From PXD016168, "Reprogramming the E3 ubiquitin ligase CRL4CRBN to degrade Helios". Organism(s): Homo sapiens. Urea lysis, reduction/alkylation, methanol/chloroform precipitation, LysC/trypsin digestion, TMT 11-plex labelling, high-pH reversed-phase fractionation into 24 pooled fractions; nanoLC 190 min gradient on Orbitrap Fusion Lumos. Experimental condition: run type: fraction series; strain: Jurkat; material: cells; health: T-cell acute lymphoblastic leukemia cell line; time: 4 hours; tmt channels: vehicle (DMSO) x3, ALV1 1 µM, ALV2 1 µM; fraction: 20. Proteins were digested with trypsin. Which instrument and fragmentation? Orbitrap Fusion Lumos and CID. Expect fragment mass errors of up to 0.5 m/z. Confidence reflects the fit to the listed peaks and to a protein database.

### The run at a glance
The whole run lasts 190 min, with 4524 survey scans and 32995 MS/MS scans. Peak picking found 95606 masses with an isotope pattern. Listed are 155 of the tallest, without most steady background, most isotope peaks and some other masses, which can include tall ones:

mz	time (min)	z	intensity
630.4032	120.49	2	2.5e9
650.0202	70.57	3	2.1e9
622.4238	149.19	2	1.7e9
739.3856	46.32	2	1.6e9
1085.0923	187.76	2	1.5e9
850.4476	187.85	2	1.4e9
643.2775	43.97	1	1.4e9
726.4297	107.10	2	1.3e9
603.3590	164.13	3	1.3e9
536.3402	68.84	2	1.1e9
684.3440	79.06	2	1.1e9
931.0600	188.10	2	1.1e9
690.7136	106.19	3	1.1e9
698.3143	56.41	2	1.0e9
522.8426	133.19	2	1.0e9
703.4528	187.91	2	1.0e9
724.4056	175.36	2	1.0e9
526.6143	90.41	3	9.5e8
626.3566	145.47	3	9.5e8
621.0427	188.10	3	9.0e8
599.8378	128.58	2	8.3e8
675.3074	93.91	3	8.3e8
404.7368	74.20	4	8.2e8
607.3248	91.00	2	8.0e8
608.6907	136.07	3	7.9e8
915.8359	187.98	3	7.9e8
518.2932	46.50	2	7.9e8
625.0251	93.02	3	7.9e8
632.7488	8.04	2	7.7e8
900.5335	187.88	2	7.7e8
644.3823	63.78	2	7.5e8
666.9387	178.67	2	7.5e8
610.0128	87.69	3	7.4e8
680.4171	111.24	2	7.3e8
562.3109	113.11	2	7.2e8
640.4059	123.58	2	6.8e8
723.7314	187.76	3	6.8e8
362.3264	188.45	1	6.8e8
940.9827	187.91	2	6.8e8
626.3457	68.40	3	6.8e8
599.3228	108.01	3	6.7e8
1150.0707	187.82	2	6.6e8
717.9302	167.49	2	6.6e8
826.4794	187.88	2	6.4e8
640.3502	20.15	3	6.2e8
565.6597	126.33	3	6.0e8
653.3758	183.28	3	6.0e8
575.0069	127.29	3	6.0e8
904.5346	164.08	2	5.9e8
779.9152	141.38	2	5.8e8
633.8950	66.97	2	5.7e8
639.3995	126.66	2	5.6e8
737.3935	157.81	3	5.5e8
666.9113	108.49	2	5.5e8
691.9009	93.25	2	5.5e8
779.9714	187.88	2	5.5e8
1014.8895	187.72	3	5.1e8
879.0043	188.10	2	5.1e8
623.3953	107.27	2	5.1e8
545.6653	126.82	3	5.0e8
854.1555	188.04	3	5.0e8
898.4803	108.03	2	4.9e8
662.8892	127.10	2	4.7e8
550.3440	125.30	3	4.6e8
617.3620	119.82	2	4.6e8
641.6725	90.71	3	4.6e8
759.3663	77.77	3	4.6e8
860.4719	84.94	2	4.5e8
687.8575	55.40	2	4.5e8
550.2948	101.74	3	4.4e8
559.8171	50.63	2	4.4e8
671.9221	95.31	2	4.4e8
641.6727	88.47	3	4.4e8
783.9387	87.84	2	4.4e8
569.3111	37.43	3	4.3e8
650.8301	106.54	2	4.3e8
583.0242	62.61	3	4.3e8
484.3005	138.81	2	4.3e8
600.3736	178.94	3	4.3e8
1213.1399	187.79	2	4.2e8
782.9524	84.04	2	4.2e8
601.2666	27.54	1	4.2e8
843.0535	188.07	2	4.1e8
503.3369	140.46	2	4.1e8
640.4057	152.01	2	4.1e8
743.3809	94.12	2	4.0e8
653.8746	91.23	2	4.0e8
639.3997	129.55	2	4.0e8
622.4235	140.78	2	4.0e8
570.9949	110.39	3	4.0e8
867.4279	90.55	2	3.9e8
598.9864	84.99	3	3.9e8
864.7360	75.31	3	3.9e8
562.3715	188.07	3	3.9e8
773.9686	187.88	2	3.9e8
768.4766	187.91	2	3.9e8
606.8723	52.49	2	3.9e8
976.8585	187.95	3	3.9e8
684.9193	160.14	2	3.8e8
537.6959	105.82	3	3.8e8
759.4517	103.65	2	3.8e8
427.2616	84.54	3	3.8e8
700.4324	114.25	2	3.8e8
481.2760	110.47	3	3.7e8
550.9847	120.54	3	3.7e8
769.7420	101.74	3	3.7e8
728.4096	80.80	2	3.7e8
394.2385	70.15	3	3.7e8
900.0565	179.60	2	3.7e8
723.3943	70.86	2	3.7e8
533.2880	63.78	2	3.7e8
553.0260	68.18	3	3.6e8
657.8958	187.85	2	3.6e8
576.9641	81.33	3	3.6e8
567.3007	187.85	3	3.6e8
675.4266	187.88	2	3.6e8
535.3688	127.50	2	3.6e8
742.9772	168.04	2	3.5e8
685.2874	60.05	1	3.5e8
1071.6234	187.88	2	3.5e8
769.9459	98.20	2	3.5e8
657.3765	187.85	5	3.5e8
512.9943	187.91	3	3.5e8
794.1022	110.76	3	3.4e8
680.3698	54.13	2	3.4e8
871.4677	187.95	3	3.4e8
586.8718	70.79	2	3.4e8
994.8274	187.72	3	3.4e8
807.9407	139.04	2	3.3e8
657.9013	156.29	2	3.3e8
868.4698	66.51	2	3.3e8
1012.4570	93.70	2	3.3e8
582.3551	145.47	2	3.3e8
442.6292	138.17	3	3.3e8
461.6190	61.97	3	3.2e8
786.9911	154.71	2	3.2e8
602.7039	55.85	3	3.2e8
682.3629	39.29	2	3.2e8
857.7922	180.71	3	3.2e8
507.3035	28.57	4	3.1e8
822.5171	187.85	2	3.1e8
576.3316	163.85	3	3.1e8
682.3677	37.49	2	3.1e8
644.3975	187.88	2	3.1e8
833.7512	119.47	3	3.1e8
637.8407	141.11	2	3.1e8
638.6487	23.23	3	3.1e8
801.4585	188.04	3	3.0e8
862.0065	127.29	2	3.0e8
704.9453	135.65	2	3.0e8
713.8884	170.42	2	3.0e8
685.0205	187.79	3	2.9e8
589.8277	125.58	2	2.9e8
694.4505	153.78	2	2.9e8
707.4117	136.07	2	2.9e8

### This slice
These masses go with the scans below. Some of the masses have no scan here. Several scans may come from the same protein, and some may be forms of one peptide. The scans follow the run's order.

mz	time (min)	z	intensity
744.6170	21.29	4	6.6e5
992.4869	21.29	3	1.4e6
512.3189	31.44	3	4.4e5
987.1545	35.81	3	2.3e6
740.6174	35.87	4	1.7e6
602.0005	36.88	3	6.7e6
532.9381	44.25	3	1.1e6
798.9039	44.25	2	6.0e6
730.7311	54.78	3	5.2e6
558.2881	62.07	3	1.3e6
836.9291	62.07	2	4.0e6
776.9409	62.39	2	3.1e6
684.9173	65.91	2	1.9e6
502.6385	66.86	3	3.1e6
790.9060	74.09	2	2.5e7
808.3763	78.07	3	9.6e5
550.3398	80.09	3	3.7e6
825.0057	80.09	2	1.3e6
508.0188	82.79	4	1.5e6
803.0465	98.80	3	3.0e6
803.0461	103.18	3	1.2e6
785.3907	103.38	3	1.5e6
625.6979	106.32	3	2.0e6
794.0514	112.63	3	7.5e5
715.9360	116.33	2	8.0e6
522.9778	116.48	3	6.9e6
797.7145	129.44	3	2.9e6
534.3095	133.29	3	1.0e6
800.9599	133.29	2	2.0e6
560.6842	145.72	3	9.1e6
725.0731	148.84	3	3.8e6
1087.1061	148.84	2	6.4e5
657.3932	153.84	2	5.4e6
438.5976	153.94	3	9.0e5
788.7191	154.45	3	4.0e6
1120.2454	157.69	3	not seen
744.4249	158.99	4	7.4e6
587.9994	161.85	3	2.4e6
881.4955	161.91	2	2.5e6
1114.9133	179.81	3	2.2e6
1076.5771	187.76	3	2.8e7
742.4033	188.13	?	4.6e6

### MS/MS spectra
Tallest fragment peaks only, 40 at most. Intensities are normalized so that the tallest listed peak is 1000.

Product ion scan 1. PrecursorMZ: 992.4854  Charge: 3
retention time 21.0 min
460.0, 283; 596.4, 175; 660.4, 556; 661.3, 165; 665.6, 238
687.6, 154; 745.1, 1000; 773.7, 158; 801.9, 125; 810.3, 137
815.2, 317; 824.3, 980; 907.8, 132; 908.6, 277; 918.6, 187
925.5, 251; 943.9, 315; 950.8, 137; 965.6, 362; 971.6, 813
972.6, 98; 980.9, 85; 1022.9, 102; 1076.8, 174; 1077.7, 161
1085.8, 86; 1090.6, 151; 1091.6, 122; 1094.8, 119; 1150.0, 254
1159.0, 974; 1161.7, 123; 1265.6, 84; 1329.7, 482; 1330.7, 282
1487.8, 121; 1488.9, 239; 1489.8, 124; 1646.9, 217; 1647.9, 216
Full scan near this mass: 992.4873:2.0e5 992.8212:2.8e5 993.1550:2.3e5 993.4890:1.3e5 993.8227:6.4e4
Explained peaks:
  460.0 b4++
  660.4 y6
  661.3 y6 13C
  665.6 y14++
  687.6 b9++
  773.7 b11++
  801.9 y17++
  824.3 b12++
  918.6 b4
  943.9 b15++
  950.8 y20++
  1022.9 b17++
  1076.8 b6
  1085.8 b19-H2O++
  1090.6 y11
  1091.6 y11 13C
  1094.8 b19++
  1159.0 b20++
  1161.7 y12
  1329.7 y14
  1330.7 y14 13C
  1487.8 y16
  1488.9 b10
  1489.8 b10 13C
  1646.9 b12
  1647.9 b12 13C
Best candidate: [TMT6plex]-K[TMT6plex]SEDGTPAEDGTPAATGGSQPPSM[Oxidation]GR, 90%

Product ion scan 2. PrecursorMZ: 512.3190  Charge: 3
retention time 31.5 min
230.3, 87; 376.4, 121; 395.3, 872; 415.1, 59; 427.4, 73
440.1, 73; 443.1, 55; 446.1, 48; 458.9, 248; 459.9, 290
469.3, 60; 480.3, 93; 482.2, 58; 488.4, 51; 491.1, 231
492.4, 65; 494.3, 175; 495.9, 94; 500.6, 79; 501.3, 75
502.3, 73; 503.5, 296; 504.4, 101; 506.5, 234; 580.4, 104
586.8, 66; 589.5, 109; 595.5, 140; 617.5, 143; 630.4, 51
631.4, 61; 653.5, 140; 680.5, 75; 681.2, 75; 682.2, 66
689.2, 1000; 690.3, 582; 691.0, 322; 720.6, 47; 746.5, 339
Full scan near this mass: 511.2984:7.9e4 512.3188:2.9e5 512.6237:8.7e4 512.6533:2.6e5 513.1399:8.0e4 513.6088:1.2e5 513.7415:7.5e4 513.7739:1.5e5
Explained peaks:
  376.4 y1
  395.3 b3++
  459.9 b4++
  506.5 precursor-H2O+++
  580.4 b6++
  617.5 y3
  746.5 y4
Best candidate: [TMT6plex]-SK[TMT6plex]DELQK[TMT6plex], 99%

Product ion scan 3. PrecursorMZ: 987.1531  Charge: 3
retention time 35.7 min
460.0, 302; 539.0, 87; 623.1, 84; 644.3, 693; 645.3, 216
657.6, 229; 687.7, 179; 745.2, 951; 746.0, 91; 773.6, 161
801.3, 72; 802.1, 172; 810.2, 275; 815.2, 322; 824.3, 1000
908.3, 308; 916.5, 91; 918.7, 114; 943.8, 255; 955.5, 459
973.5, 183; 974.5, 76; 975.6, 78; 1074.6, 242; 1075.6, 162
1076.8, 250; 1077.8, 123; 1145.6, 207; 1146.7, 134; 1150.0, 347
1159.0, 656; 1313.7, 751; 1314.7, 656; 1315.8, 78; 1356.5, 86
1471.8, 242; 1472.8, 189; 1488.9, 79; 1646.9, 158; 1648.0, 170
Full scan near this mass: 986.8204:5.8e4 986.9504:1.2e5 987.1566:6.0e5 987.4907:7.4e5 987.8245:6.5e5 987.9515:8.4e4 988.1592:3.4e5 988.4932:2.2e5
Compared with scan 1, the neutral mass is about 16.00 Da lighter. Recurring here: scan 1's b6, b9++, b10, b11++, b12, b12++, b15++ and b20++. Shifted by that mass, divided by the ion's charge: scan 1's y6 to 644.3, y11 to 1074.6, y12 to 1145.6, y14 to 1313.7, y14++ to 657.6.
Explained peaks:
  460.0 b4++
  539.0 b6++
  623.1 b8++
  644.3 y6
  645.3 y6 13C
  657.6 y14++
  687.7 b9++
  745.2 b10++
  773.6 b11++
  824.3 b12++
  908.3 b14++
  916.5 y9
  918.7 b4
  943.8 b15++
  955.5 y10-H2O
  973.5 y10
  974.5 y10 13C
  975.6 b5
  1074.6 y11
  1075.6 y11 13C
  1076.8 b6
  1077.8 b6 13C
  1145.6 y12
  1146.7 y12 13C
  1159.0 b20++
  1313.7 y14
  1314.7 y14 13C
  1471.8 y16
  1472.8 y16 13C
  1488.9 b10
  1646.9 b12
  1648.0 b12 13C
Best candidate: [TMT6plex]-K[TMT6plex]SEDGTPAEDGTPAATGGSQPPSMGR, 99%

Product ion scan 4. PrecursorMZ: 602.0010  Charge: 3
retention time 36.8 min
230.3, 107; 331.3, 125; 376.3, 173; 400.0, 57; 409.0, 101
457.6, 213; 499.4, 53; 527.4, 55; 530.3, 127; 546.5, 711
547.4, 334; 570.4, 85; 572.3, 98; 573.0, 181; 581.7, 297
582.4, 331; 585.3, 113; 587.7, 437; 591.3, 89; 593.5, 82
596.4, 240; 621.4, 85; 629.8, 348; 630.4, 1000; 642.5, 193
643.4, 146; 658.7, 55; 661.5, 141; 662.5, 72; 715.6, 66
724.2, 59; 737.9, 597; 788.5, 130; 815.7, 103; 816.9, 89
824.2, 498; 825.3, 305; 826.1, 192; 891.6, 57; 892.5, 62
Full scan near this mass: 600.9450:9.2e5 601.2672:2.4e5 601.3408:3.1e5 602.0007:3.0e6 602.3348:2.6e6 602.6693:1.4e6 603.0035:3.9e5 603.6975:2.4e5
Explained peaks:
  331.3 b1
  376.3 y1
  400.0 b5++
  457.6 b6++
  499.4 a3
  527.4 b3
  546.5 y3
  547.4 y3 13C
  572.3 b8++
  581.7 y8++
  596.4 precursor-H2O+++
  629.8 b9++
  642.5 b4
  658.7 b10++
  661.5 y4
  662.5 y4 13C
  891.6 y6
Best candidate: [TMT6plex]-TPVDRDTEDGLK[TMT6plex], 99%

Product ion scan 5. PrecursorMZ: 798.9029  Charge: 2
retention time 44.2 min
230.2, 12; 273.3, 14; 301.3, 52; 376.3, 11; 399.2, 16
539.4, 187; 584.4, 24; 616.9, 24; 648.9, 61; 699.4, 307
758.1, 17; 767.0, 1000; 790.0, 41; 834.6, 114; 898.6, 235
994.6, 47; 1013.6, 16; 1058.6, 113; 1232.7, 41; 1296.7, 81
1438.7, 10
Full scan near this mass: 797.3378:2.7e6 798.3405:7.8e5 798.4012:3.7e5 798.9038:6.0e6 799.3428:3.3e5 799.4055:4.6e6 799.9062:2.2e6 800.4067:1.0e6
Explained peaks:
  273.3 a1
  301.3 b1
  376.3 y1
  539.4 y2
  584.4 b4
  648.9 y9++
  699.4 b5
  790.0 precursor-H2O++
  898.6 y5
  1013.6 y6
  1058.6 b8
  1296.7 y9
Best candidate: [TMT6plex]-APGEDPM[Oxidation]DYK[TMT6plex], 99%

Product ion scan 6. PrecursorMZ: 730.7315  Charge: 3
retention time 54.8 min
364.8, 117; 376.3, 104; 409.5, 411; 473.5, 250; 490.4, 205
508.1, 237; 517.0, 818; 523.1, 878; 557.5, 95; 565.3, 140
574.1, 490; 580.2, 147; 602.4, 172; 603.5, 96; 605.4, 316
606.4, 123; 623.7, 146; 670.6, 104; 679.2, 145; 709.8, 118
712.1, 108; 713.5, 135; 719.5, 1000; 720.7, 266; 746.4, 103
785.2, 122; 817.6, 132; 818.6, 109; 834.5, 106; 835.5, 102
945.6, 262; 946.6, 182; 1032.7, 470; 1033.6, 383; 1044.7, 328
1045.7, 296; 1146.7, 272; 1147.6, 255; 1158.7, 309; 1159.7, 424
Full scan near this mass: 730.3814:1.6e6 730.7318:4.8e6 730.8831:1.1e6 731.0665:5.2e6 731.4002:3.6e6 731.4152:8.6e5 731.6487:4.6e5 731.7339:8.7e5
Explained peaks:
  376.3 y1
  409.5 b7++
  473.5 b8++
  490.4 y2
  517.0 y7++
  523.1 b9++
  574.1 y8++
  580.2 b10++
  602.4 b4
  605.4 y3
  606.4 y3 13C
  623.7 y9++
  746.4 b6
  817.6 b7
  834.5 y5
  945.6 b8
  946.6 b8 13C
  1032.7 y7
  1033.6 y7 13C
  1044.7 b9
  1146.7 y8
  1158.7 b10
Best candidate: [TMT6plex]-TSLASGAQVNPTTQDNK[TMT6plex], 99%

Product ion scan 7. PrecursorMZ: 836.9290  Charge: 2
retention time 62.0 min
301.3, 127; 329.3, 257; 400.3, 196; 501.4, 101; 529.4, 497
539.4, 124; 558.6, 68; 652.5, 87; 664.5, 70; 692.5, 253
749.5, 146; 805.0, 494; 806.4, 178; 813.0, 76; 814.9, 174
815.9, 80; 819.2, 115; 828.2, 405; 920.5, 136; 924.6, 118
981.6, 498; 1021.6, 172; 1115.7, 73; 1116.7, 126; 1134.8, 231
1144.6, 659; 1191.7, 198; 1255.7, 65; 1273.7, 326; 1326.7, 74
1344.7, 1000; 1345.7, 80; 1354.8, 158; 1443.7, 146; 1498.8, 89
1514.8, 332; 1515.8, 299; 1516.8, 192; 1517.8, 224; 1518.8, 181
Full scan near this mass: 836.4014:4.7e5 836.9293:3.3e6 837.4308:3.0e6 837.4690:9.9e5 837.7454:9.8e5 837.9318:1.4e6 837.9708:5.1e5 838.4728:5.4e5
Explained peaks:
  301.3 a1 or y3-H2O
  329.3 b1
  400.3 b2
  501.4 a3
  529.4 b3
  539.4 y5
  652.5 y6
  664.5 a4
  692.5 b4
  749.5 b5
  806.4 b6
  828.2 precursor-H2O++
  920.5 b7
  924.6 y9
  981.6 y10
  1021.6 b8
  1116.7 b9-H2O
  1134.8 b9
  1144.6 y11
  1191.7 b10
  1255.7 y12-H2O
  1273.7 y12
  1344.7 y13
  1345.7 y13 13C
  1354.8 b11
  1498.8 b13
Best candidate: [TMT6plex]-VAEYGGNTLGYGSR, 99%

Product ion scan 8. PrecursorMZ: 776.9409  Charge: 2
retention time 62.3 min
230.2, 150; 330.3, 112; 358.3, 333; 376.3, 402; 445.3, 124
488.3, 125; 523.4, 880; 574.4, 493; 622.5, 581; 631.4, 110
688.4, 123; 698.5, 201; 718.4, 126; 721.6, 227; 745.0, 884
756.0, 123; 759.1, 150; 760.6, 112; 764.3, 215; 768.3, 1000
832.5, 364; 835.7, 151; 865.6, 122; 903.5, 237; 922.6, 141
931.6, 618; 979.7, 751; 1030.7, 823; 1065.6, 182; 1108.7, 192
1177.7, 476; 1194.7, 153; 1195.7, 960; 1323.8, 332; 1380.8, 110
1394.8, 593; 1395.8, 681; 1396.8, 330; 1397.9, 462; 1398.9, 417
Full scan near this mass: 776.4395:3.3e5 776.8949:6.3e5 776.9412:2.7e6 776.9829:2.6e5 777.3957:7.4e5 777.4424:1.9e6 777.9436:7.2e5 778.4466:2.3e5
Explained peaks:
  330.3 a1
  358.3 b1
  376.3 y1
  445.3 b2
  523.4 y2
  574.4 b3
  622.5 y3
  631.4 b4
  718.4 b5
  721.6 y4
  768.3 precursor-H2O++
  832.5 b6
  835.7 y5
  903.5 a7
  922.6 y6
  931.6 b7
  979.7 y7
  1030.7 b8
  1108.7 y8
  1177.7 b9
  1195.7 y9
Best candidate: [TMT6plex]-QSEGSNVVFK[TMT6plex], 99%

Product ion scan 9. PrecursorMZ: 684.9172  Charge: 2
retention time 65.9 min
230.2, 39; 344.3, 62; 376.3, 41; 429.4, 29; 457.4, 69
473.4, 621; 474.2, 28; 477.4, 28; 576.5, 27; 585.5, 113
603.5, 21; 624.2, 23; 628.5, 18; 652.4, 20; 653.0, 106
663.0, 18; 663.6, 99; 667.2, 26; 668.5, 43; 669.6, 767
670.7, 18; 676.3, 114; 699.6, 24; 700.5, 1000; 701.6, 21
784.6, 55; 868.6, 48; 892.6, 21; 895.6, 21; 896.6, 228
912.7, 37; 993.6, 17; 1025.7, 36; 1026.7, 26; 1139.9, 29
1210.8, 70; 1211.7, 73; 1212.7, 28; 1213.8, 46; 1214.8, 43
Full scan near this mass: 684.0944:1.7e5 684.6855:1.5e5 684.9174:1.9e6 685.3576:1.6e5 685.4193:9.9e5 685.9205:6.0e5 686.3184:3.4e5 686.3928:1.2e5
Explained peaks:
  344.3 b1
  376.3 y1
  429.4 a2
  457.4 b2
  473.4 y2
  585.5 b3
  669.6 y4
  670.7 y4 13C
  676.3 precursor-H2O++
  700.5 b4
  701.6 b4 13C
  784.6 y5
  868.6 a6
  895.6 y6-NH3
  896.6 b6
  912.7 y6
  993.6 b7
  1025.7 y7
  1026.7 y7 13C
Best candidate: [TMT6plex]-NLQDPVPK[TMT6plex], 99%

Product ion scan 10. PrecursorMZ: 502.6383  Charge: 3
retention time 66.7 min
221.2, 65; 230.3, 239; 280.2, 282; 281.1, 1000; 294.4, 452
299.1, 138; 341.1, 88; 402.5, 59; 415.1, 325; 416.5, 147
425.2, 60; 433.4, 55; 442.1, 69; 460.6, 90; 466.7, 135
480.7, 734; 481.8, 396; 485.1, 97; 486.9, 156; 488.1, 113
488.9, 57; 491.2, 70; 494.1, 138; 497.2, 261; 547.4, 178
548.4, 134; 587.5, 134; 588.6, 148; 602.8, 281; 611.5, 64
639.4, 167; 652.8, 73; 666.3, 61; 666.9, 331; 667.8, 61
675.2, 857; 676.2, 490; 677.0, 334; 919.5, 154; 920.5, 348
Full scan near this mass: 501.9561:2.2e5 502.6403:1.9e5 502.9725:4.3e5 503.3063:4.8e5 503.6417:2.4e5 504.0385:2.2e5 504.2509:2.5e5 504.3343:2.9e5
Explained peaks:
  294.4 b1++
  416.5 b3++
  433.4 y3-NH3
  460.6 y7++
  480.7 b4++
  547.4 y4
  587.5 b1
  602.8 b6++
  675.2 y5
  676.2 y5 13C
  919.5 y7
Best candidate: [TMT6plex]-K[TMT6plex]PFQPFQR, 99%

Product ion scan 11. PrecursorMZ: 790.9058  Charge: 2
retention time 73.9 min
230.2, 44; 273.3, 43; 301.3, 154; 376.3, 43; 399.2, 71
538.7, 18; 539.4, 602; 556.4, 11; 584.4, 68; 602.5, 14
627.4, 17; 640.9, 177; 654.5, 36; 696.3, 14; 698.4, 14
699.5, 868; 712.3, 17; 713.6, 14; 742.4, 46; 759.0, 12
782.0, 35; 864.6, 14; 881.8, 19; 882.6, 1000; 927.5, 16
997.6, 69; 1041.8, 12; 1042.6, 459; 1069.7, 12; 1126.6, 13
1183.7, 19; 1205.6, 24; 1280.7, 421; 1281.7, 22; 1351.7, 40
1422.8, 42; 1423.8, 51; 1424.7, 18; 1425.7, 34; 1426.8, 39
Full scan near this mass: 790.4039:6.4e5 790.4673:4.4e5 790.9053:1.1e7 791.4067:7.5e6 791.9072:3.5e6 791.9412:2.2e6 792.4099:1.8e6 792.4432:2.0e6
Relative to scan 5, this peptide measures about 15.99 Da lighter. The peaks in common include scan 5's b1, b4, b5, y1 and y2. Moved by the same mass, divided by the ion's charge: scan 5's b8 to 1042.6, y5 to 882.6, y6 to 997.6, y9 to 1280.7, y9++ to 640.9.
Explained peaks:
  273.3 a1
  301.3 b1
  376.3 y1
  539.4 y2
  584.4 b4
  640.9 y9++
  654.5 y3
  699.5 b5
  782.0 precursor-H2O++
  882.6 y5
  927.5 b7
  997.6 y6
  1042.6 b8
  1205.6 b9
  1280.7 y9
  1281.7 y9 13C
Best candidate: [TMT6plex]-APGEDPMDYK[TMT6plex], 99%

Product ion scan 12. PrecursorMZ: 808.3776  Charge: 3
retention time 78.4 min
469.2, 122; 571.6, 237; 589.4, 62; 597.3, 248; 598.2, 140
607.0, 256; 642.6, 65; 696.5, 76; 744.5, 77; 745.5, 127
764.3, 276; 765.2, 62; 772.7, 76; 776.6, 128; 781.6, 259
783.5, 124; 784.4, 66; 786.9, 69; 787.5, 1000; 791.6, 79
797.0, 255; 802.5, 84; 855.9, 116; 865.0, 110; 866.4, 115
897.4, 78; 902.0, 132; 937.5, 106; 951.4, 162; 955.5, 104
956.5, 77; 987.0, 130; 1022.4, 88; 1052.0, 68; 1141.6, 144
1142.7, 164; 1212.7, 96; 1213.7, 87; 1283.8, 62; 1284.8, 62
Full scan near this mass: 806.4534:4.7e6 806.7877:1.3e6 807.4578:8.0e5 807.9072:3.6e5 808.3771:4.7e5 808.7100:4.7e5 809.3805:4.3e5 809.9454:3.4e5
Explained peaks:
  469.2 y3
  589.4 a3
  597.3 y4
  642.6 b9++
  696.5 y5
  745.5 b4
  764.3 b11++
  783.5 y6
  784.4 y6 13C
  791.6 y13++
  802.5 precursor-H2O+++
  897.4 y7
  937.5 b6-H2O
  955.5 b6
  956.5 b6 13C
  1141.6 b7
  1212.7 b8
  1213.7 b8 13C
  1283.8 b9
  1284.8 b9 13C
Best candidate: [TMT6plex]-EEEQPLWAANENSVQM[Oxidation]M[Oxidation]R, 99%

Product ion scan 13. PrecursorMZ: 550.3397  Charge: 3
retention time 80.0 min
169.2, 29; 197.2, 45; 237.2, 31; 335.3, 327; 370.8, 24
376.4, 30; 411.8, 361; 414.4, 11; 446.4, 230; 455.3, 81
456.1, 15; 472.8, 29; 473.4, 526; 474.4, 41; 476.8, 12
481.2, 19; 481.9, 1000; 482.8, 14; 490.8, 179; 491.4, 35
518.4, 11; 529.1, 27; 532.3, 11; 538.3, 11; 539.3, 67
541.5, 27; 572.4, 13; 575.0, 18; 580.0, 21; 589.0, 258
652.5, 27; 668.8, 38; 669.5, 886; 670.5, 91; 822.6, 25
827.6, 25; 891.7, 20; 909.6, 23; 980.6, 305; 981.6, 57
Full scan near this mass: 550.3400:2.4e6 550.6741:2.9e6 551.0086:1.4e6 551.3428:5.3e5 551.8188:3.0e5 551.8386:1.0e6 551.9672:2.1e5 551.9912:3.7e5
Explained peaks:
  237.2 y2++
  335.3 y4++
  370.8 y5++
  376.4 y1
  411.8 b5++
  446.4 b6-H2O++
  455.3 b6++ or y2-H2O
  473.4 y2
  474.4 y2 13C
  481.9 b7-H2O++
  490.8 b7++
  539.3 b8++
  572.4 y3
  580.0 b9-H2O++
  589.0 b9++
  652.5 y4-NH3
  669.5 y4
  670.5 y4 13C
  822.6 b5
  827.6 y6
  891.7 b6-H2O
  909.6 b6
  980.6 b7
  981.6 b7 13C
Best candidate: [Acetyl]-PEPVK[TMT6plex]SAPVPK[TMT6plex], 99%

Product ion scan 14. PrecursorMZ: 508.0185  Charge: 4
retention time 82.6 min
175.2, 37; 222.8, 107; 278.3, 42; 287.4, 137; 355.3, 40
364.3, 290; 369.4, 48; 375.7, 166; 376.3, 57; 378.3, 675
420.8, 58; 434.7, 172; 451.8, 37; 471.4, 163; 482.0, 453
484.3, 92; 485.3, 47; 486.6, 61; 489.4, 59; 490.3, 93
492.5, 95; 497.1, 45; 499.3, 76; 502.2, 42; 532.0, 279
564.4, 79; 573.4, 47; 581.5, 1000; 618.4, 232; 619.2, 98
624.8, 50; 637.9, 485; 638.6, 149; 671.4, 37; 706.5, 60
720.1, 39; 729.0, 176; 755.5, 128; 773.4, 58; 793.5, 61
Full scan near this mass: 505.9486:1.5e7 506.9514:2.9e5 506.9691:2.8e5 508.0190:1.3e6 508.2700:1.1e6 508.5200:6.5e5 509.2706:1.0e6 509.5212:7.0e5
Explained peaks:
  175.2 y1
  222.8 y3++
  287.4 y4++
  378.3 b4++
  434.7 b5++
  451.8 y7++
  471.4 b2-H2O or y11+++
  484.3 b6++
  489.4 b2
  532.0 y8++
  564.4 b7++
  573.4 y4
  581.5 y9++
  618.4 b3
  619.2 b3 13C
  637.9 y10++
  706.5 y11++
  729.0 b10++
  755.5 b4
  793.5 b11++
Best candidate: [TMT6plex]-MQEHIVC[Carbamidomethyl]LTDEIRR, 99%

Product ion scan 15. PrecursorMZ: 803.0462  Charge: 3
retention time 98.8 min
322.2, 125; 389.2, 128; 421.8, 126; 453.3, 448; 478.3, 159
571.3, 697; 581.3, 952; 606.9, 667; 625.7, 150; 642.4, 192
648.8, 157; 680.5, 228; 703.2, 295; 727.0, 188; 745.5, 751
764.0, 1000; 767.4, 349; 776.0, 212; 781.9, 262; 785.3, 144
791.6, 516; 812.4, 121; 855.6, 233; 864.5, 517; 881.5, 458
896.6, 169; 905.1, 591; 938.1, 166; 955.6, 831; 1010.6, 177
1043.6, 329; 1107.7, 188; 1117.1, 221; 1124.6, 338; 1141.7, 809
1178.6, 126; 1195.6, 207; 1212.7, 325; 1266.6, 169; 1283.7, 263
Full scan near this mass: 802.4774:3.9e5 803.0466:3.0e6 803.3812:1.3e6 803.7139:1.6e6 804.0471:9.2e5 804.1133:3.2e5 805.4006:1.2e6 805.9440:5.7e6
Against scan 12, the neutral mass is about 15.99 Da lighter. Shared peaks include that scan's b4, b6, b7, b8, b9, b9++ and b11++. Moved by the same mass: scan 12's y3 to 453.3, y4 to 581.3, y5 to 680.5, y6 to 767.4, y7 to 881.5.
Explained peaks:
  322.2 y2
  421.8 b5++
  453.3 y3
  478.3 b6++
  581.3 y4
  606.9 b8++
  642.4 b9++
  680.5 y5
  727.0 y12++
  745.5 b4
  764.0 b11++
  767.4 y6
  855.6 b13-H2O++
  864.5 b13++
  881.5 y7
  905.1 b14-H2O++
  955.6 b6
  1010.6 y8
  1043.6 b16++
  1117.1 b17++
  1124.6 y9
  1141.7 b7
  1178.6 y10-NH3
  1195.6 y10
  1212.7 b8
  1266.6 y11
  1283.7 b9
Best candidate: [TMT6plex]-EEEQPLWAANENSVQMM[Oxidation]R, 85%; alternatively [TMT6plex]-EEEQPLWAANENSVQM[Oxidation]MR, 10%
Positional isomers that this scan does not fully resolve.

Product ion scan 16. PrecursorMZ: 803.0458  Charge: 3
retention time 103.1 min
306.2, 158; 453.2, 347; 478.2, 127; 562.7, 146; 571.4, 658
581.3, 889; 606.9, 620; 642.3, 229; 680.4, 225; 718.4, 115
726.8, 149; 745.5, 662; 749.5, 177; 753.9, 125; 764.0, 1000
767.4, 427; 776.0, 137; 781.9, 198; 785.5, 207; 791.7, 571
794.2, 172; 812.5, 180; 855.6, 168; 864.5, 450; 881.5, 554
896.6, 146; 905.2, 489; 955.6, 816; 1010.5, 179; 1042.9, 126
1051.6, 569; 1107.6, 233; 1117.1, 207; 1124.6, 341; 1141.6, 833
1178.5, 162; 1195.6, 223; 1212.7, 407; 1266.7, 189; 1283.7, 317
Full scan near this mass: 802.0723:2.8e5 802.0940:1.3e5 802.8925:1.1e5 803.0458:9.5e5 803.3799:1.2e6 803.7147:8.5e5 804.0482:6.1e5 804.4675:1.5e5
Same precursor as scan 15, but 4 min later. A modification may sit on another residue here, which would move the fragments between the two sites. Recurring here: that scan's y5, y6, y7, y8, y9, y10, y11 and y12++.
Explained peaks:
  306.2 y2
  453.2 y3
  562.7 y9++
  571.4 b7++
  581.3 y4
  606.9 b8++
  642.3 b9++
  680.4 y5
  726.8 y12++
  745.5 b4
  749.5 y6-H2O
  764.0 b11++
  767.4 y6
  855.6 b13-H2O++
  864.5 b13++
  881.5 y7
  905.2 b14-H2O++
  955.6 b6
  1010.5 y8
  1051.6 b16++
  1117.1 b17++
  1124.6 y9
  1141.6 b7
  1178.5 y10-NH3
  1195.6 y10
  1212.7 b8
  1266.7 y11
  1283.7 b9
Best candidate: [TMT6plex]-EEEQPLWAANENSVQM[Oxidation]MR, 90%; alternatively [TMT6plex]-EEEQPLWAANENSVQMM[Oxidation]R, 10%
Positional isomers that this scan does not fully resolve.

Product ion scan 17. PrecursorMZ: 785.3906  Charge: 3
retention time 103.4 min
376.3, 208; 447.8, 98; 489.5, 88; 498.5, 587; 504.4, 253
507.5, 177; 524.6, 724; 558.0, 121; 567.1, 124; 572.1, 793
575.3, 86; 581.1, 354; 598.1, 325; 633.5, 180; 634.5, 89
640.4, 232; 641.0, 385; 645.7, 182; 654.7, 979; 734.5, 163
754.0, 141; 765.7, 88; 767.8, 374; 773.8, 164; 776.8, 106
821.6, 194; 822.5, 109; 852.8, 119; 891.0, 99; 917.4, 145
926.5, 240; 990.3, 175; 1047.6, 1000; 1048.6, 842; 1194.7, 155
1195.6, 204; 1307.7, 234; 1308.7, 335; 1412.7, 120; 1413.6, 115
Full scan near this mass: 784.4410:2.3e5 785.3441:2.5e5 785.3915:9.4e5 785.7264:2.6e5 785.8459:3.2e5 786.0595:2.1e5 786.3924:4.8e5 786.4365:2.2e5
Explained peaks:
  376.3 y1
  504.4 y2
  507.5 b7++
  524.6 y7++
  572.1 b8-H2O++
  575.3 b3
  581.1 b8++
  598.1 y8++
  633.5 y3
  634.5 y3 13C
  654.7 b9++
  734.5 y4
  767.8 b11++
  821.6 y5
  822.5 y5 13C
  990.3 b15++
  1047.6 y7
  1048.6 y7 13C
  1194.7 y8
  1307.7 b9
Best candidate: [TMT6plex]-DDN[Deamidated]HSLTFFPESTEQK[TMT6plex], 90%

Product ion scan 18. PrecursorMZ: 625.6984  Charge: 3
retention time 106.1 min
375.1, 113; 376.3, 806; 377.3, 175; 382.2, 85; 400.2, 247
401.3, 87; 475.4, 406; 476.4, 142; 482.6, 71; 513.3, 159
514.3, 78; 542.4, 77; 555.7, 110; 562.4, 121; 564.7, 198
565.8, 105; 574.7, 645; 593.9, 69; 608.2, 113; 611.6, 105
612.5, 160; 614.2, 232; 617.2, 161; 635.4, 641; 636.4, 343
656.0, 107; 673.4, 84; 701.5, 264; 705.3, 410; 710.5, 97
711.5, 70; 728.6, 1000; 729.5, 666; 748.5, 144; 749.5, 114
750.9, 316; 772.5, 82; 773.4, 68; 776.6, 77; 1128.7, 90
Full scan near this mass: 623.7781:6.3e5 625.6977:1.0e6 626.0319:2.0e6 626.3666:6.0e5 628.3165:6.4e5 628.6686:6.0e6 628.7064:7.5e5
Explained peaks:
  375.1 y4++
  376.3 y1
  377.3 y1 13C
  475.4 y2
  476.4 y2 13C
  482.6 y6++
  542.4 b3
  555.7 b9-H2O++
  564.7 b9++
  574.7 y8++
  635.4 y3
  636.4 y3 13C
  710.5 b5-H2O
  728.6 b5
  748.5 y4
Best candidate: [TMT6plex]-QLASVPSSQLC[Carbamidomethyl]VK[TMT6plex], 99%

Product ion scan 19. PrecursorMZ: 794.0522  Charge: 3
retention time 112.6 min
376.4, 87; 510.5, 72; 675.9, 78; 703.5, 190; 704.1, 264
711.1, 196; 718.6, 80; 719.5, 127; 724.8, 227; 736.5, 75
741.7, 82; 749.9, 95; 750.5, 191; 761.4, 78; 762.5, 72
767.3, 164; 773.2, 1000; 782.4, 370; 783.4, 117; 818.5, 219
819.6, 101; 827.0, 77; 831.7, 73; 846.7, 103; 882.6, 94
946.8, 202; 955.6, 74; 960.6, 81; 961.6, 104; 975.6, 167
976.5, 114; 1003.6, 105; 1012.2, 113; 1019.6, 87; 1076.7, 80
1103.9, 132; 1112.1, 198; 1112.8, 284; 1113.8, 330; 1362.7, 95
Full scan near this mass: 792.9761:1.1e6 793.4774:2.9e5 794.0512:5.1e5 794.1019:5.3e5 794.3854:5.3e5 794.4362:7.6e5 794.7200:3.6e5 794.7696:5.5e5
Explained peaks:
  510.5 y8++
  718.6 y11++ or b4
  749.9 b10++
  831.7 b5
  882.6 y7
  1019.6 y8
  1103.9 b16++
Best candidate: [TMT6plex]-YNPNLNTWEHVC[Carbamidomethyl]SLM[Oxidation]TR, 90%

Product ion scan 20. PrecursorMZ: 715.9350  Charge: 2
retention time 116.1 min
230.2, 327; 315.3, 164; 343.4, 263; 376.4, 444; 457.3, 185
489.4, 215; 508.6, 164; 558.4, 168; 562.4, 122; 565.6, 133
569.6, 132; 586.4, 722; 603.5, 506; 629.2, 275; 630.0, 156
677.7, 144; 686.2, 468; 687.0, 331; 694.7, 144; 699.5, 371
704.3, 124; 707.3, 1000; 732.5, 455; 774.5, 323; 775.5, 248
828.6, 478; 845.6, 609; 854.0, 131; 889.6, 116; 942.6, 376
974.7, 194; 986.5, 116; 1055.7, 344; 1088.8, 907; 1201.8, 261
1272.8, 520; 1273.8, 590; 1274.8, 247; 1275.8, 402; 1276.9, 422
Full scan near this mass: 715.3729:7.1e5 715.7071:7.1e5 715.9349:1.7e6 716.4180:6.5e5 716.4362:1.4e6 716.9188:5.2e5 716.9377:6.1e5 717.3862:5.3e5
Explained peaks:
  315.3 a1
  343.4 b1
  376.4 y1
  457.3 b2
  489.4 y2
  558.4 a3
  586.4 b3
  603.5 y3
  699.5 b4
  707.3 precursor-H2O++
  732.5 y4
  828.6 b5
  845.6 y5
  942.6 b6
  974.7 y6
  1055.7 b7
  1088.8 y7
Best candidate: [TMT6plex]-INEIENLK[TMT6plex], 99%

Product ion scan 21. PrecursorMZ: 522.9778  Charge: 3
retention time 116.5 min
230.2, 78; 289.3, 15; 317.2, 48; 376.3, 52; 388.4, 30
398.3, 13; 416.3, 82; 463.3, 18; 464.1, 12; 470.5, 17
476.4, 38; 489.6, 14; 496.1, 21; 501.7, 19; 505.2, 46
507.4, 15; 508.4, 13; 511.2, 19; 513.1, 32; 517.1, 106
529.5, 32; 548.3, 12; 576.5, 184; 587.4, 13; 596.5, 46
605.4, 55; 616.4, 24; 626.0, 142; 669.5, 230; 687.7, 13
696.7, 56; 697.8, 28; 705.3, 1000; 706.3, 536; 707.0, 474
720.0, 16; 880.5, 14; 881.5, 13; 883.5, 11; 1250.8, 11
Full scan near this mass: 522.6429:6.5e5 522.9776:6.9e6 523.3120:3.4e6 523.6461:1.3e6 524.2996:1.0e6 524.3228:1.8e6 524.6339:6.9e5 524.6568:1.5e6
Explained peaks: no ion series assigned
Best candidate: no reliable match

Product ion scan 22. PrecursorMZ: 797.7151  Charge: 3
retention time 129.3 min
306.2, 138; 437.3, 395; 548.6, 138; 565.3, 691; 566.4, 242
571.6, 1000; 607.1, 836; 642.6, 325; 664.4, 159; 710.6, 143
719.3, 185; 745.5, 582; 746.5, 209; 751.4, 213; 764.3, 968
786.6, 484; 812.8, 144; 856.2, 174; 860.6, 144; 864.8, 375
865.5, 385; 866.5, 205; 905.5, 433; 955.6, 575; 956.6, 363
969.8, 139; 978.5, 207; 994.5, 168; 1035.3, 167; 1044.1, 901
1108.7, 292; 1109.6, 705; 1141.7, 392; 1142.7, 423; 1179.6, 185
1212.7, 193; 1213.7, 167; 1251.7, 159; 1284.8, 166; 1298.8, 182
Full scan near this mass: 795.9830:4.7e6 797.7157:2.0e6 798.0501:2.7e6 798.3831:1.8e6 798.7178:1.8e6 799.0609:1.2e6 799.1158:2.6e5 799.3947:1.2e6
Relative to scan 16, the neutral mass is about 15.99 Da lighter. Recurring here: scan 16's b4, b6, b7, b8, b9++, b11++, b13++ and y2. Shifted by that mass: scan 16's y3 to 437.3, y4 to 565.3, y5 to 664.4, y6 to 751.4, y7 to 865.5.
Explained peaks:
  306.2 y2
  437.3 y3
  565.3 y4
  566.4 y4 13C
  642.6 b9++
  664.4 y5
  719.3 y12++
  745.5 b4
  746.5 b4 13C
  751.4 y6
  764.3 b11++
  864.8 b13++
  865.5 y7
  866.5 y7 13C
  955.6 b6
  956.6 b6 13C
  994.5 y8
  1108.7 y9
  1141.7 b7
  1179.6 y10
  1212.7 b8
  1213.7 b8 13C
Best candidate: [TMT6plex]-EEEQPLWAANENSVQMMR, 99%

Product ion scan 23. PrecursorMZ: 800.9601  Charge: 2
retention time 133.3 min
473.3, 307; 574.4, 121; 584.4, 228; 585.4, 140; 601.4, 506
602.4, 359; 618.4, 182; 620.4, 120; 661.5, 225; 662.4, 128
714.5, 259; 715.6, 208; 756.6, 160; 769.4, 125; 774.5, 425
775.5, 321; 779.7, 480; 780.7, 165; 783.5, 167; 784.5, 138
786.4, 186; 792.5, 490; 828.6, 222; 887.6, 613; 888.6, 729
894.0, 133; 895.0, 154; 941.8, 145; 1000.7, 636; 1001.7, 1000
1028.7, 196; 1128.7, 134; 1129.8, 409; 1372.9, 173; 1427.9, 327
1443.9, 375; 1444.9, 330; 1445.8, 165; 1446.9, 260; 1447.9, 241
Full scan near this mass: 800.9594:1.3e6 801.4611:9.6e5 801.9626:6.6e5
Explained peaks:
  473.3 b3
  574.4 b4
  584.4 y5-NH3
  601.4 y5
  620.4 y11-H2O++
  661.5 b5
  662.4 b5 13C
  714.5 y6
  774.5 b6
  887.6 b7
  1000.7 b8
  1128.7 y10
Best candidate: [TMT6plex]-GGETSLIIPSLER, 99%

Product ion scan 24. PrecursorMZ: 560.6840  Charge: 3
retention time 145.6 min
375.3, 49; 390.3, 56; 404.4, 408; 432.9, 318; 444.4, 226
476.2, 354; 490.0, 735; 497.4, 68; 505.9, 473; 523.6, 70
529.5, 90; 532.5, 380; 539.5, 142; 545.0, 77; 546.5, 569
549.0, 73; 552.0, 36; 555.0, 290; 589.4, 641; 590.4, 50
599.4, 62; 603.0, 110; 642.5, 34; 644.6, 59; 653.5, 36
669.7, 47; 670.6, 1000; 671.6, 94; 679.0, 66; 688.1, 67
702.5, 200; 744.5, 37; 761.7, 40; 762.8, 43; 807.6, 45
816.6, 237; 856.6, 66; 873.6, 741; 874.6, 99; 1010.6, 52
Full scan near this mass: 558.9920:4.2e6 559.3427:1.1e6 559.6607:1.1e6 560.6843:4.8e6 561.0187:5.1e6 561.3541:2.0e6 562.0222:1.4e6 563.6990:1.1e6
Explained peaks:
  375.3 y3
  404.4 b5++
  432.9 b6++
  444.4 b2
  476.2 y4
  490.0 b7++
  505.9 y9++
  529.5 a3
  539.5 b3-H2O
  546.5 b8++
  555.0 precursor-H2O+++
  589.4 y5
  590.4 y5 13C
  603.0 b9++
  642.5 a4
  644.6 b10-H2O++
  670.6 b4
  671.6 b4 13C
  688.1 b11-H2O++
  702.5 y6
  807.6 b5
  816.6 y7
  856.6 y8-NH3
  873.6 y8
  874.6 y8 13C
  1010.6 y9
Best candidate: [TMT6plex]-TLLLHGNIITSLR, 99%

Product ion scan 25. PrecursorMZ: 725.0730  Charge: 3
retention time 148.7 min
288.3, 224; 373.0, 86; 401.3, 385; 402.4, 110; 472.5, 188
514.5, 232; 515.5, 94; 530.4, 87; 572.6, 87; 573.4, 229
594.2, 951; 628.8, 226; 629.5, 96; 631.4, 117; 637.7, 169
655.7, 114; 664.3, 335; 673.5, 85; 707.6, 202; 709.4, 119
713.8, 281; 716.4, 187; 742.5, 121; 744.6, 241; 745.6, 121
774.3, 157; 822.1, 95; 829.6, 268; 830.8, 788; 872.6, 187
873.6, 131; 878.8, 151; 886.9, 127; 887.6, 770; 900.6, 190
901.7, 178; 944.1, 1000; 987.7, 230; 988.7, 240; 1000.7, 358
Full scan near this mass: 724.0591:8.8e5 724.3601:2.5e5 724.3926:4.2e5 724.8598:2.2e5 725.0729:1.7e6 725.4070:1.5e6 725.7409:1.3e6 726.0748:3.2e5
Explained peaks:
  288.3 y2
  401.3 y3
  514.5 y4
  515.5 y4 13C
  530.4 b3
  594.2 b9++
  631.4 b4
  637.7 b10++
  664.3 b11-H2O++
  707.6 b12-H2O++
  716.4 b12++
  742.5 y6
  744.6 b5
  745.6 b5 13C
  774.3 b13++
  829.6 y7
  830.8 b14++
  872.6 b6
  873.6 b6 13C
  886.9 b15++ or y16++
  900.6 y8
  987.7 y9
Best candidate: [TMT6plex]-ATQTLQANESASDILILR, 99%

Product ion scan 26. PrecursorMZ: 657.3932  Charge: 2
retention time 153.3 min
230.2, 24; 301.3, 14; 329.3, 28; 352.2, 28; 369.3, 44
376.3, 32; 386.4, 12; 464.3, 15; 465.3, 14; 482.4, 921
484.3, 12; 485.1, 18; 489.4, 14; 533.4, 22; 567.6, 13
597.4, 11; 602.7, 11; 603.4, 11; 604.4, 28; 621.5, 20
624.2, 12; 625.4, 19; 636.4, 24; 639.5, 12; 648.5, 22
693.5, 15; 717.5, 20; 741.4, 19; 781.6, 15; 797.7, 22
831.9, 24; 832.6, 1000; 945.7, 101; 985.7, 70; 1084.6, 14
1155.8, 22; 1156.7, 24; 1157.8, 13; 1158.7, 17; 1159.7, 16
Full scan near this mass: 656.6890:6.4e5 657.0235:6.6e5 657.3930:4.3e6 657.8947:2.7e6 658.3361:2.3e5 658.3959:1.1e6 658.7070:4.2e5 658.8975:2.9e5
Explained peaks:
  329.3 b1
  352.2 y3-NH3
  369.3 y3
  482.4 y4
  533.4 b3
  604.4 b4
  648.5 precursor-H2O++
  717.5 b5
  832.6 b6
  945.7 b7
  985.7 y9
Best candidate: [TMT6plex]-VGFALDLPPR, 99%

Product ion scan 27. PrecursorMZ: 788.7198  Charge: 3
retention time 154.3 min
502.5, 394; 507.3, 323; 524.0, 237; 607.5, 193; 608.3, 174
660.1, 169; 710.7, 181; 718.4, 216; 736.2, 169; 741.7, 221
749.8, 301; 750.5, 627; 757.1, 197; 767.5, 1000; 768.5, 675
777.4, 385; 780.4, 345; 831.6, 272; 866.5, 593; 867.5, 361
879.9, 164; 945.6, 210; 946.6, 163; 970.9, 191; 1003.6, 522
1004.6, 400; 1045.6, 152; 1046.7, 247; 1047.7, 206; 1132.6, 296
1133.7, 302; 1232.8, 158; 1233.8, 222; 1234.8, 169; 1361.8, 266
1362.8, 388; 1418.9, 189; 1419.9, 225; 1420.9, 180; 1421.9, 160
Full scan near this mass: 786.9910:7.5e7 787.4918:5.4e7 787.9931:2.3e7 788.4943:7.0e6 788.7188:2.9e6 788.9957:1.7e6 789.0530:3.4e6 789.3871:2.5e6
Relative to scan 19, the neutral mass is about 16.00 Da lighter. Recurring here: that scan's b5 and b10++. Shifted by that mass, divided by the ion's charge: scan 19's y7 to 866.5, y8 to 1003.6, y8++ to 502.5.
Explained peaks:
  502.5 y8++
  507.3 b2
  524.0 b7++
  607.5 y5
  660.1 y10++
  710.7 y11++
  718.4 b4
  749.8 b10++
  767.5 y6
  831.6 b5
  866.5 y7
  867.5 y7 13C
  879.9 b12++
  945.6 b6
  946.6 b6 13C
  1003.6 y8
  1004.6 y8 13C
  1046.7 b7
  1047.7 b7 13C
  1132.6 y9
  1232.8 b8
  1361.8 b9
Best candidate: [TMT6plex]-YNPNLNTWEHVC[Carbamidomethyl]SLMTR, 99%

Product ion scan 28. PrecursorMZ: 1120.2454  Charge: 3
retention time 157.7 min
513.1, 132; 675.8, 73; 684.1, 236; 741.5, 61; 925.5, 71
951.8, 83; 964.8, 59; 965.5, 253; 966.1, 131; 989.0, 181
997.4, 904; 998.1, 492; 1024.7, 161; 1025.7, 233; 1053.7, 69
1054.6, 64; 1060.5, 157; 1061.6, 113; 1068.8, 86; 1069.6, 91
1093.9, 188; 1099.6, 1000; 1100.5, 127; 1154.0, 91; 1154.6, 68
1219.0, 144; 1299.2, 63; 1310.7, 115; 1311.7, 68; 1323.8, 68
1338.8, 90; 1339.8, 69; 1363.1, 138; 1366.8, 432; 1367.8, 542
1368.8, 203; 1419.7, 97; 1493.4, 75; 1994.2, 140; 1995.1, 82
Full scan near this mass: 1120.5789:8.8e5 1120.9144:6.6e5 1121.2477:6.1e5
Explained peaks:
  513.1 b7++
  684.1 b10++
  741.5 b4
  951.8 b15++
  997.4 y15++
  1024.7 b7
  1068.8 b17++
  1154.0 b19++
  1310.7 y9
  1311.7 y9 13C
  1338.8 a10
  1366.8 b10
Best candidate: [TMT6plex]-ERPEAPDQTLPPLNNFSVAEC[Carbamidomethyl]QLM[Oxidation]K[TMT6plex], 90%

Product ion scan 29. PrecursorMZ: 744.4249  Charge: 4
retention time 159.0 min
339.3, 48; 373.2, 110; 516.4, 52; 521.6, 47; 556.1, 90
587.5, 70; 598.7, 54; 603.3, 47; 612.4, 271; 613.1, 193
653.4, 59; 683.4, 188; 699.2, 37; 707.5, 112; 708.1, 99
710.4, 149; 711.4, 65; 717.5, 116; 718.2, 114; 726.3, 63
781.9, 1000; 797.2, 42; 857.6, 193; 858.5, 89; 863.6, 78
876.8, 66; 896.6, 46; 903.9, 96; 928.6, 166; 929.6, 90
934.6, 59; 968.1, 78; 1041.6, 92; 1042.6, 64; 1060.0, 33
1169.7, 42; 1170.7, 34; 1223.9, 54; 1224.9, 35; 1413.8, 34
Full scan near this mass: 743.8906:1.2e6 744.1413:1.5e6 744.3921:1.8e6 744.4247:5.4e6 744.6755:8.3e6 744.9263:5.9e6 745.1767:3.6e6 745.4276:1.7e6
Explained peaks:
  516.4 y4
  521.6 y9++
  556.1 b6++
  587.5 b1
  612.4 b7++
  653.4 y5
  707.5 y12++
  710.4 y6
  711.4 y6 13C
  717.5 b9++
  781.9 b10++
  857.6 y7
  858.5 y7 13C
  876.8 y15++
  903.9 b12++
  928.6 y8
  929.6 y8 13C
  1041.6 y9
  1042.6 y9 13C
  1060.0 b15++
  1169.7 y10
  1170.7 y10 13C
  1223.9 b7
  1224.9 b7 13C
  1413.8 y12
Best candidate: [TMT6plex]-K[TMT6plex]PPNQSLPLQPFQLAFGHQVNR, 99%

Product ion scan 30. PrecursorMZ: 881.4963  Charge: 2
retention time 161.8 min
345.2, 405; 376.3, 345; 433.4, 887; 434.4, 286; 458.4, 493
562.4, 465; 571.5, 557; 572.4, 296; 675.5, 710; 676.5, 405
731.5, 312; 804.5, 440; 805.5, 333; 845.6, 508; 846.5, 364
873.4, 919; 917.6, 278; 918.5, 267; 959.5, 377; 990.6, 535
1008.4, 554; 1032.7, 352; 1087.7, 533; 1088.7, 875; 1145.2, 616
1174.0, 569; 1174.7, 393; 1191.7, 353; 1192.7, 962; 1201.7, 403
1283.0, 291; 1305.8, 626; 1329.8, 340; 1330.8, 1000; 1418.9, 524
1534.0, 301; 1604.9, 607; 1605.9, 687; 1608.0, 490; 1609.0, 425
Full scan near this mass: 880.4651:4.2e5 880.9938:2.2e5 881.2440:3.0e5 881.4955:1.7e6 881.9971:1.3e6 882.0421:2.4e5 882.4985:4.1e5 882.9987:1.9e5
Explained peaks:
  345.2 b1
  376.3 y1
  433.4 y2
  434.4 y2 13C
  458.4 b2
  562.4 y3
  571.5 b3
  675.5 y4
  676.5 y4 13C
  731.5 b4
  804.5 y5
  845.6 b5
  917.6 y6
  1087.7 b7
  1191.7 y8
  1329.8 b9
Best candidate: [TMT6plex]-DLLC[Carbamidomethyl]NLELEGK[TMT6plex], 99%

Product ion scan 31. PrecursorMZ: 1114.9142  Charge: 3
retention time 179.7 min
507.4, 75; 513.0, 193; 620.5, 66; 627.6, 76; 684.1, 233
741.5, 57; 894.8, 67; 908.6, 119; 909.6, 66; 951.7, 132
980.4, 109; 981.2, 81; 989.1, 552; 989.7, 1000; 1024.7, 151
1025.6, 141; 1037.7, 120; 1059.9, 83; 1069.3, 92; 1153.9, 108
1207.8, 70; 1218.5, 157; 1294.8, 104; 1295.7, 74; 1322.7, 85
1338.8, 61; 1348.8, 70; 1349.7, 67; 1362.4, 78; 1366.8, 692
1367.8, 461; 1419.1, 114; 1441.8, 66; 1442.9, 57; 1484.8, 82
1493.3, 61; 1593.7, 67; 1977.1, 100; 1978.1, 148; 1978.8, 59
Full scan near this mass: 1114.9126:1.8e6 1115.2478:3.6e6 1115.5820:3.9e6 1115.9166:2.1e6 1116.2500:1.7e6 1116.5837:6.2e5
Relative to scan 28, the neutral mass is about 15.99 Da lighter. Shared peaks include scan 28's b4, b7, b7++, b10, b10++, b15++ and b19++. Shifted by that mass, divided by the ion's charge: scan 28's y9 to 1294.8, y15++ to 989.1.
Explained peaks:
  507.4 y2
  513.0 b7++
  620.5 y3
  627.6 b9++
  684.1 b10++
  741.5 b4
  894.8 b14++
  908.6 y5
  909.6 b6
  951.7 b15++
  980.4 y15-H2O++
  989.1 y15++
  1024.7 b7
  1037.7 y6
  1059.9 b17-H2O++
  1153.9 b19++
  1207.8 y8
  1218.5 b20++
  1294.8 y9
  1295.7 y9 13C
  1338.8 a10
  1348.8 b10-H2O
  1362.4 b22++
  1366.8 b10
  1367.8 b10 13C
  1419.1 b23++
  1441.8 y10
  1442.9 y10 13C
  1977.1 y15
  1978.1 y15 13C
Best candidate: [TMT6plex]-ERPEAPDQTLPPLNNFSVAEC[Carbamidomethyl]QLMK[TMT6plex], 99%

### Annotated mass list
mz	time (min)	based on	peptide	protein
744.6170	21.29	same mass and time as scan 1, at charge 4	[TMT6plex]-K[TMT6plex]SEDGTPAEDGTPAATGGSQPPSM[Oxidation]GR	MYBBP1A
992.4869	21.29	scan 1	[TMT6plex]-K[TMT6plex]SEDGTPAEDGTPAATGGSQPPSM[Oxidation]GR	MYBBP1A
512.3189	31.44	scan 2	[TMT6plex]-SK[TMT6plex]DELQK[TMT6plex]	CENPE (or a close relative)
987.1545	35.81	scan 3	[TMT6plex]-K[TMT6plex]SEDGTPAEDGTPAATGGSQPPSMGR	MYBBP1A
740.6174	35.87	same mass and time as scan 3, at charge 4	[TMT6plex]-K[TMT6plex]SEDGTPAEDGTPAATGGSQPPSMGR	MYBBP1A
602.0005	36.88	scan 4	[TMT6plex]-TPVDRDTEDGLK[TMT6plex]	KLHL11
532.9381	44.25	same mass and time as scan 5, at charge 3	[TMT6plex]-APGEDPM[Oxidation]DYK[TMT6plex]	AKT2
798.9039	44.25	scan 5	[TMT6plex]-APGEDPM[Oxidation]DYK[TMT6plex]	AKT2
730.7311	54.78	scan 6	[TMT6plex]-TSLASGAQVNPTTQDNK[TMT6plex]	CENPE
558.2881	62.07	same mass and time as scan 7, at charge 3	[TMT6plex]-VAEYGGNTLGYGSR	HECTD4
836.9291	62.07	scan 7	[TMT6plex]-VAEYGGNTLGYGSR	HECTD4
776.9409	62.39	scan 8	[TMT6plex]-QSEGSNVVFK[TMT6plex]	CEP290
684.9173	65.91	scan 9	[TMT6plex]-NLQDPVPK[TMT6plex]	CENPE
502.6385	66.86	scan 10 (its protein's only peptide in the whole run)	[TMT6plex]-K[TMT6plex]PFQPFQR	DEPDC1B (rests on one peptide)
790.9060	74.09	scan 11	[TMT6plex]-APGEDPMDYK[TMT6plex]	AKT2
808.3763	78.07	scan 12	[TMT6plex]-EEEQPLWAANENSVQM[Oxidation]M[Oxidation]R	CEP97
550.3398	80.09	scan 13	[Acetyl]-PEPVK[TMT6plex]SAPVPK[TMT6plex]	H2BC14
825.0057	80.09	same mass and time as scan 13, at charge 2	[Acetyl]-PEPVK[TMT6plex]SAPVPK[TMT6plex]	H2BC14
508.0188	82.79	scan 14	[TMT6plex]-MQEHIVC[Carbamidomethyl]LTDEIRR	CEP97
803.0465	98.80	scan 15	[TMT6plex]-EEEQPLWAANENSVQMM[Oxidation]R (site uncertain)	CEP97
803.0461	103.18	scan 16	[TMT6plex]-EEEQPLWAANENSVQM[Oxidation]MR (site uncertain)	CEP97
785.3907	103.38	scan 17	[TMT6plex]-DDN[Deamidated]HSLTFFPESTEQK[TMT6plex]	CEP97
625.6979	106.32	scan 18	[TMT6plex]-QLASVPSSQLC[Carbamidomethyl]VK[TMT6plex]	HECTD4
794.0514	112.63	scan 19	[TMT6plex]-YNPNLNTWEHVC[Carbamidomethyl]SLM[Oxidation]TR	KLHL11
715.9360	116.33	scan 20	[TMT6plex]-INEIENLK[TMT6plex]	CENPE
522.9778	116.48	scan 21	unassigned	-
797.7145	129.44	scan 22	[TMT6plex]-EEEQPLWAANENSVQMMR	CEP97
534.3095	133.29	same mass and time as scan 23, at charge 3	[TMT6plex]-GGETSLIIPSLER	CEP290
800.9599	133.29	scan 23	[TMT6plex]-GGETSLIIPSLER	CEP290
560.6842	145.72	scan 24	[TMT6plex]-TLLLHGNIITSLR	CEP97
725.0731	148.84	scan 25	[TMT6plex]-ATQTLQANESASDILILR	MIDEAS
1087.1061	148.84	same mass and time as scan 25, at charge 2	[TMT6plex]-ATQTLQANESASDILILR	MIDEAS
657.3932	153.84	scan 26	[TMT6plex]-VGFALDLPPR	WBP11
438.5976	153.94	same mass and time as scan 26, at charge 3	[TMT6plex]-VGFALDLPPR	WBP11
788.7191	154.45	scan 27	[TMT6plex]-YNPNLNTWEHVC[Carbamidomethyl]SLMTR	KLHL11
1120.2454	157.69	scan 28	[TMT6plex]-ERPEAPDQTLPPLNNFSVAEC[Carbamidomethyl]QLM[Oxidation]K[TMT6plex]	AKT2
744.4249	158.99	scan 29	[TMT6plex]-K[TMT6plex]PPNQSLPLQPFQLAFGHQVNR	MIDEAS
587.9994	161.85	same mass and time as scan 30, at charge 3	[TMT6plex]-DLLC[Carbamidomethyl]NLELEGK[TMT6plex]	CENPE
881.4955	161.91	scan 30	[TMT6plex]-DLLC[Carbamidomethyl]NLELEGK[TMT6plex]	CENPE
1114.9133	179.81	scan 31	[TMT6plex]-ERPEAPDQTLPPLNNFSVAEC[Carbamidomethyl]QLMK[TMT6plex]	AKT2
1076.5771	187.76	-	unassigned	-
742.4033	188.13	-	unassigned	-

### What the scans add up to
- Scans 2, 6, 9, 20 and 30: 5 peptides of Centromere-associated protein E (CENPE, Q02224). These scans cover residues 711-721, 1157-1164, 1964-1970, 2351-2367 and 2630-2637 of its 2701 residues. 1 of the peptides could also come from a close relative.
- Scans 4, 19 and 27: 2 peptides of Kelch-like protein 11 (KLHL11, Q9NVR0). These scans cover residues 426-442 and 510-521 of its 708 residues.
- Scans 5, 11, 28 and 31: 2 peptides of RAC-beta serine/threonine-protein kinase (AKT2, P31751). These scans cover residues 40-64 and 114-123 of its 481 residues.
- Scans 7 and 18: 2 peptides of Probable E3 ubiquitin-protein ligase HECTD4 (HECTD4, Q9Y4D8). These scans cover residues 691-704 and 3612-3624 of its 3996 residues.
- Scans 8 and 23: 2 peptides of Centrosomal protein of 290 kDa (CEP290, O15078). These scans cover residues 669-681 and 752-761 of its 2479 residues.
- Scans 12, 14, 15, 16, 17, 22 and 24: 4 peptides of Centrosomal protein of 97 kDa (CEP97, Q8IW35). These scans cover residues 150-162, 451-468, 496-511 and 593-606 of its 865 residues.
- Scans 25 and 29: 2 peptides of Mitotic deacetylase-associated SANT domain protein (MIDEAS, Q6PJG2). These scans cover residues 206-227 and 970-987 of its 1045 residues.